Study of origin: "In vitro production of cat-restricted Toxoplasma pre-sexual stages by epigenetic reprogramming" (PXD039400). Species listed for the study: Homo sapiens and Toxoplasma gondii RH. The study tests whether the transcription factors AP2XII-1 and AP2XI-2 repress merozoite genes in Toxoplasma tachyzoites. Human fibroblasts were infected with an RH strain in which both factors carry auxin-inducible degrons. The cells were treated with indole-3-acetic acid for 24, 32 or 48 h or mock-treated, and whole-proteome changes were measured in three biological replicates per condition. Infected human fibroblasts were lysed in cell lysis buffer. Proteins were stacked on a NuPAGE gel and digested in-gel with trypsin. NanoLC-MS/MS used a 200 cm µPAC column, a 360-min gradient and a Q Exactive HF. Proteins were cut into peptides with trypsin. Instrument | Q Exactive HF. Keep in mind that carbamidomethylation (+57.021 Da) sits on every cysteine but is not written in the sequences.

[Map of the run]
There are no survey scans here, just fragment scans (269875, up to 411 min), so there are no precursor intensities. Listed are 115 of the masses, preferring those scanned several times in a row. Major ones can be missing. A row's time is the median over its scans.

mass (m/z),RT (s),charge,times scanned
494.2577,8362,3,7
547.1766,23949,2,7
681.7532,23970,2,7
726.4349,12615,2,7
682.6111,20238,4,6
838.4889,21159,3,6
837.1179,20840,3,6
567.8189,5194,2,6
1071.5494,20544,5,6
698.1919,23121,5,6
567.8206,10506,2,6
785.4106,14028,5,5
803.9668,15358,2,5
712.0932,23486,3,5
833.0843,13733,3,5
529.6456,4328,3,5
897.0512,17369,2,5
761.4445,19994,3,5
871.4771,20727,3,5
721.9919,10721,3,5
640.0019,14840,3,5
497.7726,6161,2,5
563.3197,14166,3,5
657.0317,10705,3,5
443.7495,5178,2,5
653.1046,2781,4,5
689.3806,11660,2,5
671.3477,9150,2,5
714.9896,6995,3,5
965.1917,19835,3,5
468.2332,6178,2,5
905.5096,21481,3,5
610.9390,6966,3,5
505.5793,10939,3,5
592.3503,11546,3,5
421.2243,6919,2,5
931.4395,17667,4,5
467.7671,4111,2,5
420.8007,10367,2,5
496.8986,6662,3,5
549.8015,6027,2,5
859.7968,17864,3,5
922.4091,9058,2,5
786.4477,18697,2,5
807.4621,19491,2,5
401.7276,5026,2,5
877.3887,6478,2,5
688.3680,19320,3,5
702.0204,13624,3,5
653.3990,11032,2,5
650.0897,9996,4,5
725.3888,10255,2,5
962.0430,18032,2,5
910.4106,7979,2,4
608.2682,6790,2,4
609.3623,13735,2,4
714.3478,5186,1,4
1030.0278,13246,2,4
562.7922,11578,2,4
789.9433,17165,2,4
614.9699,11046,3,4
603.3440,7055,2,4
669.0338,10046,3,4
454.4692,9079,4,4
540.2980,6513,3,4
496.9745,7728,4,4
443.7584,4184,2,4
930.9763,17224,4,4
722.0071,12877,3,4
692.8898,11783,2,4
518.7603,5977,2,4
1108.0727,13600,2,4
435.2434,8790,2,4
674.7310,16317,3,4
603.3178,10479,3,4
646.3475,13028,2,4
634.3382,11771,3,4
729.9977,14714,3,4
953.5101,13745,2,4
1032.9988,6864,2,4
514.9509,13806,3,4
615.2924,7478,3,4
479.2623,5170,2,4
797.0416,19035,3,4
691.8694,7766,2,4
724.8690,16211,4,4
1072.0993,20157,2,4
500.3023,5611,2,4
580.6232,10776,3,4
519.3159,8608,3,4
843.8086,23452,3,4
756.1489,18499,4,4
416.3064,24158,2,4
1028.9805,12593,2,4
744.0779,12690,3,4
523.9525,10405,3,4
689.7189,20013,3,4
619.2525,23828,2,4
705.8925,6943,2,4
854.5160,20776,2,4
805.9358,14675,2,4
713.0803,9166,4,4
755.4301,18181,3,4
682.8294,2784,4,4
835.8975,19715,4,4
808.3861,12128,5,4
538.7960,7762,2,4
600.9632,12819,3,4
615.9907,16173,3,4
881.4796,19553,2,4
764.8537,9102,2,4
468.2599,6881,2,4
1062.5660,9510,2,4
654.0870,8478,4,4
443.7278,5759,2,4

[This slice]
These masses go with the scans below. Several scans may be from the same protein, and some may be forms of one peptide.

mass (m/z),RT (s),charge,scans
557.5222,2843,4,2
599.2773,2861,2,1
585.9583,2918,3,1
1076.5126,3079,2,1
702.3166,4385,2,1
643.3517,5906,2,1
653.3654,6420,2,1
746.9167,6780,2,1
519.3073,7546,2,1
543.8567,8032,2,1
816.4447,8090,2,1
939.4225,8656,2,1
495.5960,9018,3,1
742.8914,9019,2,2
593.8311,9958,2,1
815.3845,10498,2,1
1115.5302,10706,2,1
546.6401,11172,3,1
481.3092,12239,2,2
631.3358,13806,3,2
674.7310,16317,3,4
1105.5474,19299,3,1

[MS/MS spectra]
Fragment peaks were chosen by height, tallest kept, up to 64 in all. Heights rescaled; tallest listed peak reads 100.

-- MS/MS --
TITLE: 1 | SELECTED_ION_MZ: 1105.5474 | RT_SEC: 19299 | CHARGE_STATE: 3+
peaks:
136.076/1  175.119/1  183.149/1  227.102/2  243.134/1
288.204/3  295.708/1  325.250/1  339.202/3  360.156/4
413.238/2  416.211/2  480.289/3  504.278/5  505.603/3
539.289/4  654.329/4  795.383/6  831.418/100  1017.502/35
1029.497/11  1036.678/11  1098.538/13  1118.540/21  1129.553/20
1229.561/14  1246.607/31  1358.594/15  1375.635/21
Peak assignments: 831.418 (y7), 1017.502 (y8), 1246.607 (y10), 1118.540 (y9), 1375.635 (y11), 1129.553 (y19-NH3++), 1229.561 (y10-NH3), 795.383 (y13++), 504.278 (y4), 360.156 (internal PFD), 339.202 (internal PLQ), 288.204 (y2), 480.289 (b5-H2O), 413.238 (internal PTTL), 416.211 (y7++), 243.134 (internal EL), 175.119 (y1)
First choice: AELLASMNPLQPFDPTTLEQTWPTESELR
Certainty: good

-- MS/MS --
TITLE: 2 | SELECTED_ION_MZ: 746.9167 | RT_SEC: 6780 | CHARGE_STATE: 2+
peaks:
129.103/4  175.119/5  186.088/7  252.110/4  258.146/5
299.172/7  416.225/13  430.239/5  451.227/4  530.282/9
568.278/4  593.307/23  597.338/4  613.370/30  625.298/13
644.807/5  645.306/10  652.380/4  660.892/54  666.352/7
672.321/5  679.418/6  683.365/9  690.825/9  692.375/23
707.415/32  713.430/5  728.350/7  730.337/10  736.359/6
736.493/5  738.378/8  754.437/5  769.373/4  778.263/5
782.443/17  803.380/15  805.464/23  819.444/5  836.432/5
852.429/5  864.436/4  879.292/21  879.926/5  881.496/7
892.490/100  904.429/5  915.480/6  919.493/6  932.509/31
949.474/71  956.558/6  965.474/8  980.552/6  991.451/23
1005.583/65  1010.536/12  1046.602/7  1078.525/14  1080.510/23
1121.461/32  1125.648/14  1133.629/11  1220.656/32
Peak assignments: 892.490 (y8), 1005.583 (y9), 1220.656 (b12), 805.464 (y7), 692.375 (y6), 593.307 (y5), 782.443 (b8-H2O), 1133.629 (y10), 430.239 (y4), 175.119 (y1)
First choice: LGTSQLSLVYGTPR with an M+1 precursor
Certainty: firm

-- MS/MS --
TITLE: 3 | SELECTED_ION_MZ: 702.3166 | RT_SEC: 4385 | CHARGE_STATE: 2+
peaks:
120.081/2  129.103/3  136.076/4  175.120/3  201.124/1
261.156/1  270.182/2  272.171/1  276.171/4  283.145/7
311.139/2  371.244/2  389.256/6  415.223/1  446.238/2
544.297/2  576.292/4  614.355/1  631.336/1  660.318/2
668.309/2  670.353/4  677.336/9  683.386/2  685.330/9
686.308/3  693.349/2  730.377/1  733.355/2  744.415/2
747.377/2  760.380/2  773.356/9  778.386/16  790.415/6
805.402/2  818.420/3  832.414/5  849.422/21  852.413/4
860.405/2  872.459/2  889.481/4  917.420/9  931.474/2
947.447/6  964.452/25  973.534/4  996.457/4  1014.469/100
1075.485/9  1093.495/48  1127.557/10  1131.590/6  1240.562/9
Peak assignments: 1093.495 (y9), 964.452 (y8), 849.422 (y7), 778.386 (y6), 677.336 (y5), 1240.562 (y10), 1075.485 (y9-H2O), 283.145 (a2), 576.292 (y4), 276.171 (y2), 136.076 (imm. Y), 175.120 (y1), 760.380 (y6-H2O), 660.318 (y5-NH3), 120.081 (imm. F), 311.139 (b2)
First choice: YFEDATTWNTR
Certainty: firm

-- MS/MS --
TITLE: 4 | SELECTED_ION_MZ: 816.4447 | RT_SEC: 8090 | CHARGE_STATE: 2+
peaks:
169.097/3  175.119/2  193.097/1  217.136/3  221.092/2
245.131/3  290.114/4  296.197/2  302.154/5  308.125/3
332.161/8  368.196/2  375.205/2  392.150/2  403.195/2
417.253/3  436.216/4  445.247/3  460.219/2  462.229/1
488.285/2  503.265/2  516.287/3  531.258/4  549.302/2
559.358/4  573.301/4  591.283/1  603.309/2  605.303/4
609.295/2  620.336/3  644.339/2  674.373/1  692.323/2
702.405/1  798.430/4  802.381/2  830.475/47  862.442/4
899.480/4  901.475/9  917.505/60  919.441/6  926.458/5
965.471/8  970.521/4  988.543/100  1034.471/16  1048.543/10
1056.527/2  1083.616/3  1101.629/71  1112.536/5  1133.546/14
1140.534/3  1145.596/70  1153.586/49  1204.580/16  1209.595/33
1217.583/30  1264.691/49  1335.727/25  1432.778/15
Peak assignments: 988.543 (y10), 1101.629 (y11), 917.505 (y9), 1264.691 (y12), 830.475 (y8), 1335.727 (y13), 1432.778 (y14), 332.161 (y3-NH3), 531.258 (b6), 436.216 (y4), 445.247 (internal PAYL), 620.336 (y6), 169.097 (internal AP), 1083.616 (y11-H2O), 503.265 (a6), 549.302 (y5), 644.339 (b7), 368.196 (b5), 175.119 (y1), 603.309 (y6-NH3), 403.195 (internal APAY)
First choice: GAAPAYLASPLAISSSR
Certainty: firm

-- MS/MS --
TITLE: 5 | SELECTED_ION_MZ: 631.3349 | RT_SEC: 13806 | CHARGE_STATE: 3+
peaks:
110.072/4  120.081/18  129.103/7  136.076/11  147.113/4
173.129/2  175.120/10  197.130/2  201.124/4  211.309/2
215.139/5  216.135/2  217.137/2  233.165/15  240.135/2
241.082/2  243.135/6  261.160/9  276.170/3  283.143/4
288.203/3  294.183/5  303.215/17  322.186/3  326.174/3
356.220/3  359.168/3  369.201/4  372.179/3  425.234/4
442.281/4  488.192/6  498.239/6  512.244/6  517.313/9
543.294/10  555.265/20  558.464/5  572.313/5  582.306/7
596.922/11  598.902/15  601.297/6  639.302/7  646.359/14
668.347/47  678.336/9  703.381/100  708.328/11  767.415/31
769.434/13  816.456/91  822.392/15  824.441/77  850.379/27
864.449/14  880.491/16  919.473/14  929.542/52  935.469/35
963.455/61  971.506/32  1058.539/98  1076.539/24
Peak assignments: 703.381 (y6), 1058.539 (b9-H2O), 816.456 (y7), 963.455 (b8), 929.542 (y8), 935.469 (a8), 850.379 (b7), 1076.539 (b9), 120.081 (imm. F), 303.215 (y2), 233.165 (internal FL-CO), 646.359 (y5), 175.120 (y1), 517.313 (y4), 261.160 (internal FL), 216.135 (b2)
First choice: SKDEGWFLILGEVDKR
Certainty: firm

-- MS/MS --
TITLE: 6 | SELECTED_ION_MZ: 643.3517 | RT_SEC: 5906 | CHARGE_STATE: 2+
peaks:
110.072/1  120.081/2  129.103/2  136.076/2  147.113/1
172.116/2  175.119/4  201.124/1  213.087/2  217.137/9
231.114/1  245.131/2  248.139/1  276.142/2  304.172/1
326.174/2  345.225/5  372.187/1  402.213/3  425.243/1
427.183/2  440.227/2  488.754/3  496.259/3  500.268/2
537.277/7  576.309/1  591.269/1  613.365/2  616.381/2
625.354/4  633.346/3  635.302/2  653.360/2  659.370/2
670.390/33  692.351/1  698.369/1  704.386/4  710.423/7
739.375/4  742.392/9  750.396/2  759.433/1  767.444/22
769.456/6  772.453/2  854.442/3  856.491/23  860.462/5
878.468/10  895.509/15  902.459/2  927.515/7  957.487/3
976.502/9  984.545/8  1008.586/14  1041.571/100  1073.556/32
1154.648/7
Peak assignments: 1041.571 (y11), 670.390 (y6), 856.491 (y8), 217.137 (a2), 984.545 (y10), 927.515 (y9), 1154.648 (y12), 769.456 (y7), 345.225 (y3), 175.119 (y1), 653.360 (y6-NH3), 245.131 (b2), 425.243 (internal VPLD)
First choice: MIGGASVPLDVAR
Certainty: firm

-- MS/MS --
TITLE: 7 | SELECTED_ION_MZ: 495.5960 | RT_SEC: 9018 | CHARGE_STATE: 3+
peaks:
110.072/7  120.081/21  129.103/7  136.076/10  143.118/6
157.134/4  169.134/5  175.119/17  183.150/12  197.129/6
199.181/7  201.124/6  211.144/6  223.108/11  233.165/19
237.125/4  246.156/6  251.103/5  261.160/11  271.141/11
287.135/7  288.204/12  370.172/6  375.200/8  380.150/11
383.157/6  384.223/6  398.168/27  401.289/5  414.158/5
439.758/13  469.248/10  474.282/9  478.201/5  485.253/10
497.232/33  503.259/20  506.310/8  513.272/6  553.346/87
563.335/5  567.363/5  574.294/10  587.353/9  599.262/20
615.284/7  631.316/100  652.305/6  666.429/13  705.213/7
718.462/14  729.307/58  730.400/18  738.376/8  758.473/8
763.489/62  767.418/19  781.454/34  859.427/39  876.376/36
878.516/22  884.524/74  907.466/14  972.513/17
Peak assignments: 631.316 (y6), 859.427 (y8), 503.259 (y4), 175.119 (y1), 972.513 (y9), 574.294 (y5), 375.200 (y3), 143.118 (a2), 513.272 (b5), 383.157 (b4-NH3), 246.156 (y2)
First choice: GLDNILEVGAQEAR
Certainty: firm

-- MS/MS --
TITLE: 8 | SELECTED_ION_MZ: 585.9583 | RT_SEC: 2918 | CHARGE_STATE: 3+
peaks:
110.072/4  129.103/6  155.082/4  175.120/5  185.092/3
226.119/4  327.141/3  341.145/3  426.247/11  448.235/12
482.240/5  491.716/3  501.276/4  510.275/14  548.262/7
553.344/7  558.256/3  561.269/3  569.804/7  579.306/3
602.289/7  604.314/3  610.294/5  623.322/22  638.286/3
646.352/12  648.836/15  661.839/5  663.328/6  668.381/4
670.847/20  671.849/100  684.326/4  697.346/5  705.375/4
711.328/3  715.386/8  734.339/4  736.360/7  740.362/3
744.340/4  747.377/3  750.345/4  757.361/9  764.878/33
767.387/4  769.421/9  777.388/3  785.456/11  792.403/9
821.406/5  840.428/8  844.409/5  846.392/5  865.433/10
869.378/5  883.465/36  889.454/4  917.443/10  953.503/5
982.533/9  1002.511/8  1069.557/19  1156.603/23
Peak assignments: 883.465 (y8), 1156.603 (y11), 670.847 (y13++), 1069.557 (y10), 982.533 (y9), 769.421 (y7), 569.804 (y11-H2O++), 553.344 (y5), 129.103 (y1-H2O), 661.839 (y13-H2O++), 110.072 (imm. H), 226.119 (b3-H2O), 155.082 (b2-H2O), 668.381 (y6), 341.145 (internal AGDP)
First choice: ATAGDPSSSVNTDGHIVK
Certainty: good

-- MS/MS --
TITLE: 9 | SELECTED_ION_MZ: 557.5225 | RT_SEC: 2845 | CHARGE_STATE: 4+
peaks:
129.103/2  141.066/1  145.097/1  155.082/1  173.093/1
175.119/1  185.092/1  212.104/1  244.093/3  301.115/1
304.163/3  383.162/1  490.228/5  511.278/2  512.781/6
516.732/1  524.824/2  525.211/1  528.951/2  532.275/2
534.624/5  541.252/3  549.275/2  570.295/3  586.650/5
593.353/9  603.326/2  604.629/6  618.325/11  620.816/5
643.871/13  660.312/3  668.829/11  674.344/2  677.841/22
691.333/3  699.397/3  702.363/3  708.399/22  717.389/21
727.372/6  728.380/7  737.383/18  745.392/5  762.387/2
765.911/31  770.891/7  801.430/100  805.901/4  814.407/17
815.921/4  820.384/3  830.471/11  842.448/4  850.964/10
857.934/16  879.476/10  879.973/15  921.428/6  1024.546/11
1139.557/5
Peak assignments: 677.841 (y12++), 717.389 (y6), 814.407 (y15++), 857.934 (y16++), 1024.546 (y9), 668.829 (y12-H2O++), 830.471 (y7), 618.325 (y5), 770.891 (y14++), 604.629 (y17+++), 512.781 (y9++), 727.372 (y13++), 490.228 (y4), 620.816 (y11++), 805.901 (y15-NH3++), 570.295 (y10++), 304.163 (y2), 244.093 (internal AGD), 762.387 (y14-NH3++), 175.119 (y1), 145.097 (a2), 173.093 (b2), 155.082 (b2-H2O)
First choice: ATAGDPSSSVNTDGHIVKGEER
Certainty: firm

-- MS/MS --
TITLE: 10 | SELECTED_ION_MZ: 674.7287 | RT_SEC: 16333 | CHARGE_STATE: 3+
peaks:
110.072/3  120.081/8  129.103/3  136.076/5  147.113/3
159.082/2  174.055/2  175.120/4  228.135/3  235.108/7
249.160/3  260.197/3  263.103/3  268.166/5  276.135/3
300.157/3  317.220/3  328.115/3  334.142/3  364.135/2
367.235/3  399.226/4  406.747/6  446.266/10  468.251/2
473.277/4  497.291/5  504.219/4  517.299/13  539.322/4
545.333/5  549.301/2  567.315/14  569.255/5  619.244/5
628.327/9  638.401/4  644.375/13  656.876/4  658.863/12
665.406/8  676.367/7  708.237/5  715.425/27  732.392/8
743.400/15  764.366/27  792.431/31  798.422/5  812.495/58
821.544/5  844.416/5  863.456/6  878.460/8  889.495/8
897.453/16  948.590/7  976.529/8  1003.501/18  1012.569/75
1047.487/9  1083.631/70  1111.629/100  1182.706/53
Peak assignments: 1111.629 (b11), 1012.569 (b10), 1083.631 (a11), 812.495 (y8), 715.425 (y7), 567.315 (internal PAVVEA), 446.266 (y4), 120.081 (imm. F), 235.108 (a2), 406.747 (y8++), 545.333 (y5), 268.166 (internal VPA), 399.226 (internal AVVE), 334.142 (b3), 129.103 (y1-H2O), 367.235 (internal VVPA), 263.103 (b2), 228.135 (internal AGV), 147.113 (y1), 300.157 (internal VEA), 317.220 (y3)
First choice: DFALLRPAAGVVPAVVEAVK
Certainty: firm

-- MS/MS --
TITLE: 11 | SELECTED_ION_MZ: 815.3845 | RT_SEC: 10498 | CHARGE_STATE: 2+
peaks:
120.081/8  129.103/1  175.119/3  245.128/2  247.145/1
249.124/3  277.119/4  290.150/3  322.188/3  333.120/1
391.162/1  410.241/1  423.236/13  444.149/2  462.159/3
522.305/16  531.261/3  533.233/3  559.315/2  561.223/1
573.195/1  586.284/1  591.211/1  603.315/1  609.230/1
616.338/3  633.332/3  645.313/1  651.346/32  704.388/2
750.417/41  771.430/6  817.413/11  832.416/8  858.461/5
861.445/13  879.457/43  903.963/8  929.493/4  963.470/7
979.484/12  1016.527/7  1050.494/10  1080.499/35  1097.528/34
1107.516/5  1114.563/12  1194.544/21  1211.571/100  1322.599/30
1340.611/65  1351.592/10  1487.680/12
Peak assignments: 1211.571 (y9), 1340.611 (y10), 879.457 (y7), 750.417 (y6), 1080.499 (y8-NH3), 1097.528 (y8), 651.346 (y5), 1322.599 (y10-H2O), 1194.544 (y9-NH3), 522.305 (y4), 423.236 (y3), 861.445 (y7-H2O), 1487.680 (y11), 120.081 (imm. F), 277.119 (internal FE), 249.124 (internal TF), 633.332 (y5-H2O), 175.119 (y1), 322.188 (y2), 290.150 (b3), 533.233 (b5), 333.120 (internal NW(+31.99)), 391.162 (internal FEN), 609.230 (internal FENW(+31.99))
First choice: AAFENW(+31.99)EVEVTFR
Certainty: good

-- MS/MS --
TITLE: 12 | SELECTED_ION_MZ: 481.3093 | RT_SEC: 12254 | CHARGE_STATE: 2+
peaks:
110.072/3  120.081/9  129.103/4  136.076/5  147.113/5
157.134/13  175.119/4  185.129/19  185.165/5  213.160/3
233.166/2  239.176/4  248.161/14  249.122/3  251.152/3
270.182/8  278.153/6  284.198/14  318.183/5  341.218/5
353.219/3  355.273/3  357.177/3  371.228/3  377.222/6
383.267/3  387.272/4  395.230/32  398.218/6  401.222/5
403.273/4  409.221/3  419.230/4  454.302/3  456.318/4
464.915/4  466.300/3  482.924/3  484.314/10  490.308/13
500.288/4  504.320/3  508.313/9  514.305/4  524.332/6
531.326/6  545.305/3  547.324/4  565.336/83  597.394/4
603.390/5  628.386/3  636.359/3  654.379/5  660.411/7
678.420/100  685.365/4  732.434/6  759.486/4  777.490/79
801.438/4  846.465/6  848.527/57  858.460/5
Peak assignments: 678.420 (y6), 565.336 (y5), 777.490 (y7), 848.527 (y8), 395.230 (y3), 185.129 (b2), 248.161 (y2), 284.198 (b3), 490.308 (y4-H2O), 157.134 (a2), 120.081 (imm. F), 508.313 (y4), 270.182 (internal VLG), 660.411 (y6-H2O), 377.222 (y3-H2O), 185.165 (internal VL-CO), 147.113 (y1), 318.183 (internal GLF), 341.218 (internal AVLG), 419.230 (internal GLFT), 129.103 (y1-H2O), 547.324 (y5-H2O), 249.122 (internal FT), 383.267 (internal VLGL), 213.160 (internal VL), 454.302 (b5)
First choice: LAVLGLFTK
Certainty: firm

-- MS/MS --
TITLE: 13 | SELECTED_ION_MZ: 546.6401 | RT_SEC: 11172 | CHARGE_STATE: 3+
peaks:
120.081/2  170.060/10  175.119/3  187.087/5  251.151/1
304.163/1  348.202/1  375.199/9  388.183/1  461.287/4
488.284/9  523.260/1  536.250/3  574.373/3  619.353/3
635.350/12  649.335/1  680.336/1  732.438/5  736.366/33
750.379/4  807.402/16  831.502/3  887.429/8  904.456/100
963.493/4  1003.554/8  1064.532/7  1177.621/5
Peak assignments: 807.402 (y7), 635.350 (y5), 375.199 (y3), 488.284 (y4), 1003.554 (b10), 1064.532 (y10), 732.438 (b7), 1177.621 (y11), 963.493 (y9), 750.379 (y6), 461.287 (b4), 574.373 (b5), 831.502 (b8), 619.353 (internal PIHITG), 175.119 (y1), 120.081 (imm. F), 348.202 (internal PIH), 649.335 (y12-NH3++), 304.163 (y2)
First choice: LPIHITGVGDFIAER
Certainty: firm

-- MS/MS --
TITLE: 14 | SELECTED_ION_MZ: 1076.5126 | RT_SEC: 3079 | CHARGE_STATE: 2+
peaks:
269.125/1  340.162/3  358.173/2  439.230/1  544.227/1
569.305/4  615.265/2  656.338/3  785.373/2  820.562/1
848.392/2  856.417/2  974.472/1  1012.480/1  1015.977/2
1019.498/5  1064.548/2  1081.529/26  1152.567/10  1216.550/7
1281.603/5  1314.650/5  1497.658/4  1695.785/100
Peak assignments: 1695.785 (y16), 1081.529 (y10), 1152.567 (y11), 1281.603 (y12), 569.305 (y5), 656.338 (y6), 340.162 (b4-H2O), 856.417 (y8), 615.265 (internal PTSEEA), 785.373 (y7), 358.173 (b4), 848.392 (y16++), 269.125 (b3-H2O), 439.230 (b5-H2O), 544.227 (internal PTSEE)
First choice: ANTAVPTSEEAPQAESPPEAR
Certainty: firm

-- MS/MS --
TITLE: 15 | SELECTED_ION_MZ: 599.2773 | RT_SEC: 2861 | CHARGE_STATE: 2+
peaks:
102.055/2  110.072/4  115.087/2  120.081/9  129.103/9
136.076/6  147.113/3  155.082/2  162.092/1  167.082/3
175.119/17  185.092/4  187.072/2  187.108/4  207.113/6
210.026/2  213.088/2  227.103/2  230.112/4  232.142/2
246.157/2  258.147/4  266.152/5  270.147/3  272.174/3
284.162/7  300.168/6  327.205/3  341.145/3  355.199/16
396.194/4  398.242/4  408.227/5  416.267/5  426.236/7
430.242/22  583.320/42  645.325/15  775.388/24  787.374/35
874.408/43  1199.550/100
Peak assignments: no assignments
First choice: unknown

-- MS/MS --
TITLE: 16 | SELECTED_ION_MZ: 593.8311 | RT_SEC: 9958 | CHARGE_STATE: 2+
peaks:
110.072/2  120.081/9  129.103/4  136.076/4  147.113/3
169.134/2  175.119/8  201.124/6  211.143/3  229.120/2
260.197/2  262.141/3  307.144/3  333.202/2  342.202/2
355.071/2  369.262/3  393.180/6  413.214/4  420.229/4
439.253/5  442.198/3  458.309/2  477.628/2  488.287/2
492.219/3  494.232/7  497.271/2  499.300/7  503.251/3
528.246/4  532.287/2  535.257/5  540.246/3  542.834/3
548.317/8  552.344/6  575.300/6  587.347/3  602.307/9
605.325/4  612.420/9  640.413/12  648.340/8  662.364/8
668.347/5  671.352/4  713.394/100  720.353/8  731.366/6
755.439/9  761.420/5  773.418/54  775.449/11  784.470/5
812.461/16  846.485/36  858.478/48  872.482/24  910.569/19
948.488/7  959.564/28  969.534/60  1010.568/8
Peak assignments: 858.478 (y7), 648.340 (y5), 535.257 (y4), 761.420 (y6), 129.103 (y1-H2O), 420.229 (y3), 147.113 (y1), 307.144 (y2)
First choice: NTLPLLDLCK
Certainty: good
Looks chimeric with: RTGAIVDVPVGEELLGR, 3+, precursor 594.34. Ions: 175.119 (y1), 458.309 (y4), 499.300 (b5), 713.394 (b7), 773.418 (y7), 812.461 (b8), 872.482 (y8), 969.534 (y9)

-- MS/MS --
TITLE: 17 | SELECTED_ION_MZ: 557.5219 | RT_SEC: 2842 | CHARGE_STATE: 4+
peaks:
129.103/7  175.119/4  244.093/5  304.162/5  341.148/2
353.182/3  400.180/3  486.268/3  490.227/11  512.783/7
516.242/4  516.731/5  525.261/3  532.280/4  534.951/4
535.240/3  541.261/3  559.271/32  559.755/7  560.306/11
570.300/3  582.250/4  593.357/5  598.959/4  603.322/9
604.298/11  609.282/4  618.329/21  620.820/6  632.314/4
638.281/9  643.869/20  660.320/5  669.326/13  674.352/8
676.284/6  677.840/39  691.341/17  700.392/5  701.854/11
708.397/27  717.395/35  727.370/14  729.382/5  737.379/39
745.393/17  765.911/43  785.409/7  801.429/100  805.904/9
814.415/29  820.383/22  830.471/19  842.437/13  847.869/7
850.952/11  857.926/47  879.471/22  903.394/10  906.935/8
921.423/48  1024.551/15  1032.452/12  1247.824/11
The same precursor as scan 9 and at about the same time. Recurring here: scan 9's y9, y9++, y10++, y11++, y12++, y13++, y15++ and y16++.
Peak assignments: 857.926 (y16++), 677.840 (y12++), 717.395 (y6), 814.415 (y15++), 618.329 (y5), 830.471 (y7), 1024.551 (y9), 727.370 (y13++), 669.326 (y12-NH3++), 490.227 (y4), 805.904 (y15-NH3++), 512.783 (y9++), 620.820 (y11++), 304.162 (y2), 244.093 (internal AGD), 598.959 (b19+++), 175.119 (y1), 582.250 (b7-H2O), 570.300 (y10++), 341.148 (internal AGDP)
First choice: ATAGDPSSSVNTDGHIVKGEER
Certainty: firm

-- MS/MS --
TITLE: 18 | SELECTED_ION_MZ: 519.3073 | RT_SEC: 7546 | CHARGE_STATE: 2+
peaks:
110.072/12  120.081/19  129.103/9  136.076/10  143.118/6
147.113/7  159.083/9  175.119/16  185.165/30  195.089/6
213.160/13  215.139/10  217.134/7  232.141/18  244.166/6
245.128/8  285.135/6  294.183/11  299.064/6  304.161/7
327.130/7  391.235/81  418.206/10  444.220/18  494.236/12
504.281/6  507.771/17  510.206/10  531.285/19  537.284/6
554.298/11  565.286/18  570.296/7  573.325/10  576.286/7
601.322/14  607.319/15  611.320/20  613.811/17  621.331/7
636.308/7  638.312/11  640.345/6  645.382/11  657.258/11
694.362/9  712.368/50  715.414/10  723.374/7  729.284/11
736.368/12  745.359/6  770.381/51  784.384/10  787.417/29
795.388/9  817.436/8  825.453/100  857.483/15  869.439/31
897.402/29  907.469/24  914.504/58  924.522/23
Peak assignments: 825.453 (y7), 391.235 (y3), 712.368 (y6), 185.165 (a2), 924.522 (y8), 611.320 (y5), 120.081 (imm. F), 213.160 (b2), 294.183 (y2), 554.298 (y4), 136.076 (imm. Y), 129.103 (y1-H2O), 694.362 (y6-H2O), 147.113 (y1)
First choice: IVLTGYPFK
Certainty: firm

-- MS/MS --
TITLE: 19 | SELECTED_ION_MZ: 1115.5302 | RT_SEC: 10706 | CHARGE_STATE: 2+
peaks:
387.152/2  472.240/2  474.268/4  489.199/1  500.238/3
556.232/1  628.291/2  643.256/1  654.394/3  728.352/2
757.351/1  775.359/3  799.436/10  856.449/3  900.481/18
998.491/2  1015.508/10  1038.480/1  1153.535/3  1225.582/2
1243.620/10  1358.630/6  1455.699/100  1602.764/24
Peak assignments: 1455.699 (y13), 1602.764 (y14), 900.481 (y8), 1243.620 (y11), 1015.508 (y9), 799.436 (y7), 1358.630 (y12), 474.268 (y4), 775.359 (b7), 500.238 (b5), 387.152 (b4), 472.240 (a5), 628.291 (b6), 728.352 (y13++), 998.491 (y9-NH3), 489.199 (internal FPDE), 757.351 (b7-H2O)
First choice: AAEDLQFPDEVDTPLDVEAR
Certainty: firm

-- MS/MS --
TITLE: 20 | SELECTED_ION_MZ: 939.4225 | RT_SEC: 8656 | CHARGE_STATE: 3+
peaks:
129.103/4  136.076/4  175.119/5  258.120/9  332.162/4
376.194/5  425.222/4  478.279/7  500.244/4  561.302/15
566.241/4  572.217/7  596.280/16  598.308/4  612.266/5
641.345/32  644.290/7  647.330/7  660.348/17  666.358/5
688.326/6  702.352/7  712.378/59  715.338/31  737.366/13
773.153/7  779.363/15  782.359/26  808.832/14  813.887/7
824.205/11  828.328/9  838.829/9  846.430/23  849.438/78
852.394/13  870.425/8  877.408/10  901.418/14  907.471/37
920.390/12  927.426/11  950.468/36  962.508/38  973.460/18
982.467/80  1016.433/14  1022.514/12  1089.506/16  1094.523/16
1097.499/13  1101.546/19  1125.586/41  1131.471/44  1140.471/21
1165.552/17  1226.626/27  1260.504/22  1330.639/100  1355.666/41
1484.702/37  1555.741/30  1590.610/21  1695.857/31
Peak assignments: 849.438 (y7), 712.378 (y6), 1131.471 (b11), 1125.586 (y9), 1355.666 (y11), 962.508 (y8), 1484.702 (y12), 641.345 (y5), 715.338 (b7), 1555.741 (y13), 1226.626 (y10), 1260.504 (b12), 901.418 (b9), 1016.433 (b10), 478.279 (y4), 644.290 (b6), 175.119 (y1), 425.222 (y7++), 136.076 (imm. Y), 500.244 (b4), 566.241 (b11++)
First choice: REDVSGAGEDDEAEETYLHAYGFVR with an M+1 precursor
Certainty: firm

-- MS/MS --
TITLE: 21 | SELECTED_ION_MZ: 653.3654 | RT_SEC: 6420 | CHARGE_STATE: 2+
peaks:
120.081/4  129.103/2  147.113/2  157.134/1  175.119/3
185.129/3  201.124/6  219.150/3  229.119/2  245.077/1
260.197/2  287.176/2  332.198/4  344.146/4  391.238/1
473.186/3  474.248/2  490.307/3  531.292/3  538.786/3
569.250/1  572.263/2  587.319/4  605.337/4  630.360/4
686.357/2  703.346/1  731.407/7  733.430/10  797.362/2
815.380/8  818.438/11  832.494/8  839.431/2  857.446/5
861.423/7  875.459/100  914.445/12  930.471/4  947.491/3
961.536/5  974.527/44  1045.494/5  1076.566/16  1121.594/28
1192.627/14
Peak assignments: 875.459 (y8), 974.527 (y9), 1121.594 (y10), 1192.627 (y11), 818.438 (y7), 731.407 (y6), 201.124 (internal TV), 857.446 (y8-H2O), 630.360 (y5), 332.198 (b3), 120.081 (imm. F), 185.129 (b2), 175.119 (y1), 531.292 (y4), 229.119 (internal ID), 157.134 (a2)
First choice: IAFVGSTVQIDR
Certainty: firm

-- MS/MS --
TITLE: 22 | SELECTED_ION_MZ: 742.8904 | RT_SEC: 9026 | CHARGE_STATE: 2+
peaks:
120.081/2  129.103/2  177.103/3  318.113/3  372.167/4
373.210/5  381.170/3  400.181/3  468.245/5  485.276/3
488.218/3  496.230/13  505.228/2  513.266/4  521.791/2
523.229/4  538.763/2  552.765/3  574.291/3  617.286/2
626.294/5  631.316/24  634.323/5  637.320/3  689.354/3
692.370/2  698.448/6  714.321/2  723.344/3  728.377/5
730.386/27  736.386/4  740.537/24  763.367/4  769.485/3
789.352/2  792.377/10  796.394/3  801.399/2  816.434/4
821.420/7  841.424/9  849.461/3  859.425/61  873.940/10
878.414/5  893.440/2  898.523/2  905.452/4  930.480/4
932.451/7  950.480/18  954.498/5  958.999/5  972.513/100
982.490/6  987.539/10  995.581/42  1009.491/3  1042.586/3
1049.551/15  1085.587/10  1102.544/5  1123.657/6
Same neutral mass as scan 7, in a different charge state and at about the same time. Recurring here: scan 7's b5, y5, y6, y8 and y9.
Peak assignments: 972.513 (y9), 859.425 (y8), 730.386 (y7), 631.316 (y6), 1085.587 (y10), 841.424 (y8-H2O), 954.498 (y9-H2O), 513.266 (b5), 574.291 (y5), 400.181 (b4)
First choice: GLDNILEVGAQEAR
Certainty: good
Looks chimeric with: HDAAQHTFTLEIPEGGFPEK, 3+, precursor 742.03. Ions: 373.210 (y3), 523.229 (b5), 634.323 (y6), 1102.544 (y10)

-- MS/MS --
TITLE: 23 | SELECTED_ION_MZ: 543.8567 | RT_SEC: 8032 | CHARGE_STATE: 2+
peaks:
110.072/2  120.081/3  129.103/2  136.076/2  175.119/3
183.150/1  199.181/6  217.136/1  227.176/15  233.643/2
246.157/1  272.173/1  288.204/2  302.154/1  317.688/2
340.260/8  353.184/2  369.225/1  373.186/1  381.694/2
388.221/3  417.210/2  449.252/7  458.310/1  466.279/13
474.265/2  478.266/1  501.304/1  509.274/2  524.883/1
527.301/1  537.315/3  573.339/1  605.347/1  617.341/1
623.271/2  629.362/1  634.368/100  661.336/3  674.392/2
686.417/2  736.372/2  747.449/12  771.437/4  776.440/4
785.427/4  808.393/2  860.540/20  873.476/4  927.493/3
Peak assignments: 634.368 (y6), 860.540 (y8), 227.176 (b2), 466.279 (y4), 747.449 (y7), 340.260 (b3), 449.252 (y4-NH3), 199.181 (a2), 537.315 (y5), 175.119 (y1), 317.688 (y6++), 272.173 (y2), 617.341 (y6-NH3), 369.225 (y3)
First choice: ILLLPAPPPR
Certainty: firm

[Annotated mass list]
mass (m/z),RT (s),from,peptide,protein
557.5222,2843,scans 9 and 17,ATAGDPSSSVNTDGHIVKGEER,Putative ribosome biogenesis protein (A0A7J6K9Y0)
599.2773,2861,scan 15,unassigned,-
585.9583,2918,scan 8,ATAGDPSSSVNTDGHIVK,Putative ribosome biogenesis protein (A0A7J6K9Y0)
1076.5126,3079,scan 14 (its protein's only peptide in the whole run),ANTAVPTSEEAPQAESPPEAR,Putative transmembrane protein (B6KR32) (rests on one peptide)
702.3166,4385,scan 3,YFEDATTWNTR,Armadillo/beta-catenin family repeat-containing protein (A0A0F7UST5)
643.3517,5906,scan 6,MIGGASVPLDVAR,Putative ribosome biogenesis protein (A0A7J6K9Y0)
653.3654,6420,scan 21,IAFVGSTVQIDR,Armadillo/beta-catenin family repeat-containing protein (A0A0F7UST5)
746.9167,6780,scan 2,LGTSQLSLVYGTPR with an M+1 precursor,Armadillo/beta-catenin family repeat-containing protein (A0A0F7UST5)
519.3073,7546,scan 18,IVLTGYPFK,Putative ribosome biogenesis protein (A0A7J6K9Y0)
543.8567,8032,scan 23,ILLLPAPPPR,Putative ribosome biogenesis protein (A0A7J6K9Y0)
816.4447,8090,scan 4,GAAPAYLASPLAISSSR,Armadillo/beta-catenin family repeat-containing protein (A0A0F7UST5)
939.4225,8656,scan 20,REDVSGAGEDDEAEETYLHAYGFVR with an M+1 precursor,Putative ribosome biogenesis protein (A0A7J6K9Y0)
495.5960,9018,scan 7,GLDNILEVGAQEAR,Armadillo/beta-catenin family repeat-containing protein (A0A0F7UST5)
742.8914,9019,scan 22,GLDNILEVGAQEAR,Armadillo/beta-catenin family repeat-containing protein (A0A0F7UST5)
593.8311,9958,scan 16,NTLPLLDLCK,Putative ribosome biogenesis protein (A0A7J6K9Y0)
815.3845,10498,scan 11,AAFENW(+31.99)EVEVTFR,LMAN1
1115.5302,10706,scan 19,AAEDLQFPDEVDTPLDVEAR,Putative ribosome biogenesis protein (A0A7J6K9Y0)
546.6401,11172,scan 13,LPIHITGVGDFIAER,Putative ribosome biogenesis protein (A0A7J6K9Y0)
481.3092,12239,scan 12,LAVLGLFTK,Armadillo/beta-catenin family repeat-containing protein (A0A0F7UST5)
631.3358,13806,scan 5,SKDEGWFLILGEVDKR,ASCC3
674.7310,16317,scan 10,DFALLRPAAGVVPAVVEAVK,Armadillo/beta-catenin family repeat-containing protein (A0A0F7UST5)
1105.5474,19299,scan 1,AELLASMNPLQPFDPTTLEQTWPTESELR,Putative ribosome biogenesis protein (A0A7J6K9Y0)

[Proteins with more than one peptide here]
- Scans 1, 6, 8, 9, 13, 16, 17, 18, 19, 20 and 23: 10 peptides of Putative ribosome biogenesis protein (TGRH88_012350, A0A7J6K9Y0, Toxoplasma gondii). These scans cover residues 196-215, 366-378, 433-457, 465-479, 546-574, 676-695, 800-821 and 952-960 of its 1060 residues.
- Scans 2, 3, 4, 7, 10, 12, 21 and 22: 7 peptides of Armadillo/beta-catenin family repeat-containing protein (BN1205_013090, A0A0F7UST5, Toxoplasma gondii). These scans cover residues 296-304, 314-333, 430-441, 563-593, 642-655 and 699-709 of its 710 residues.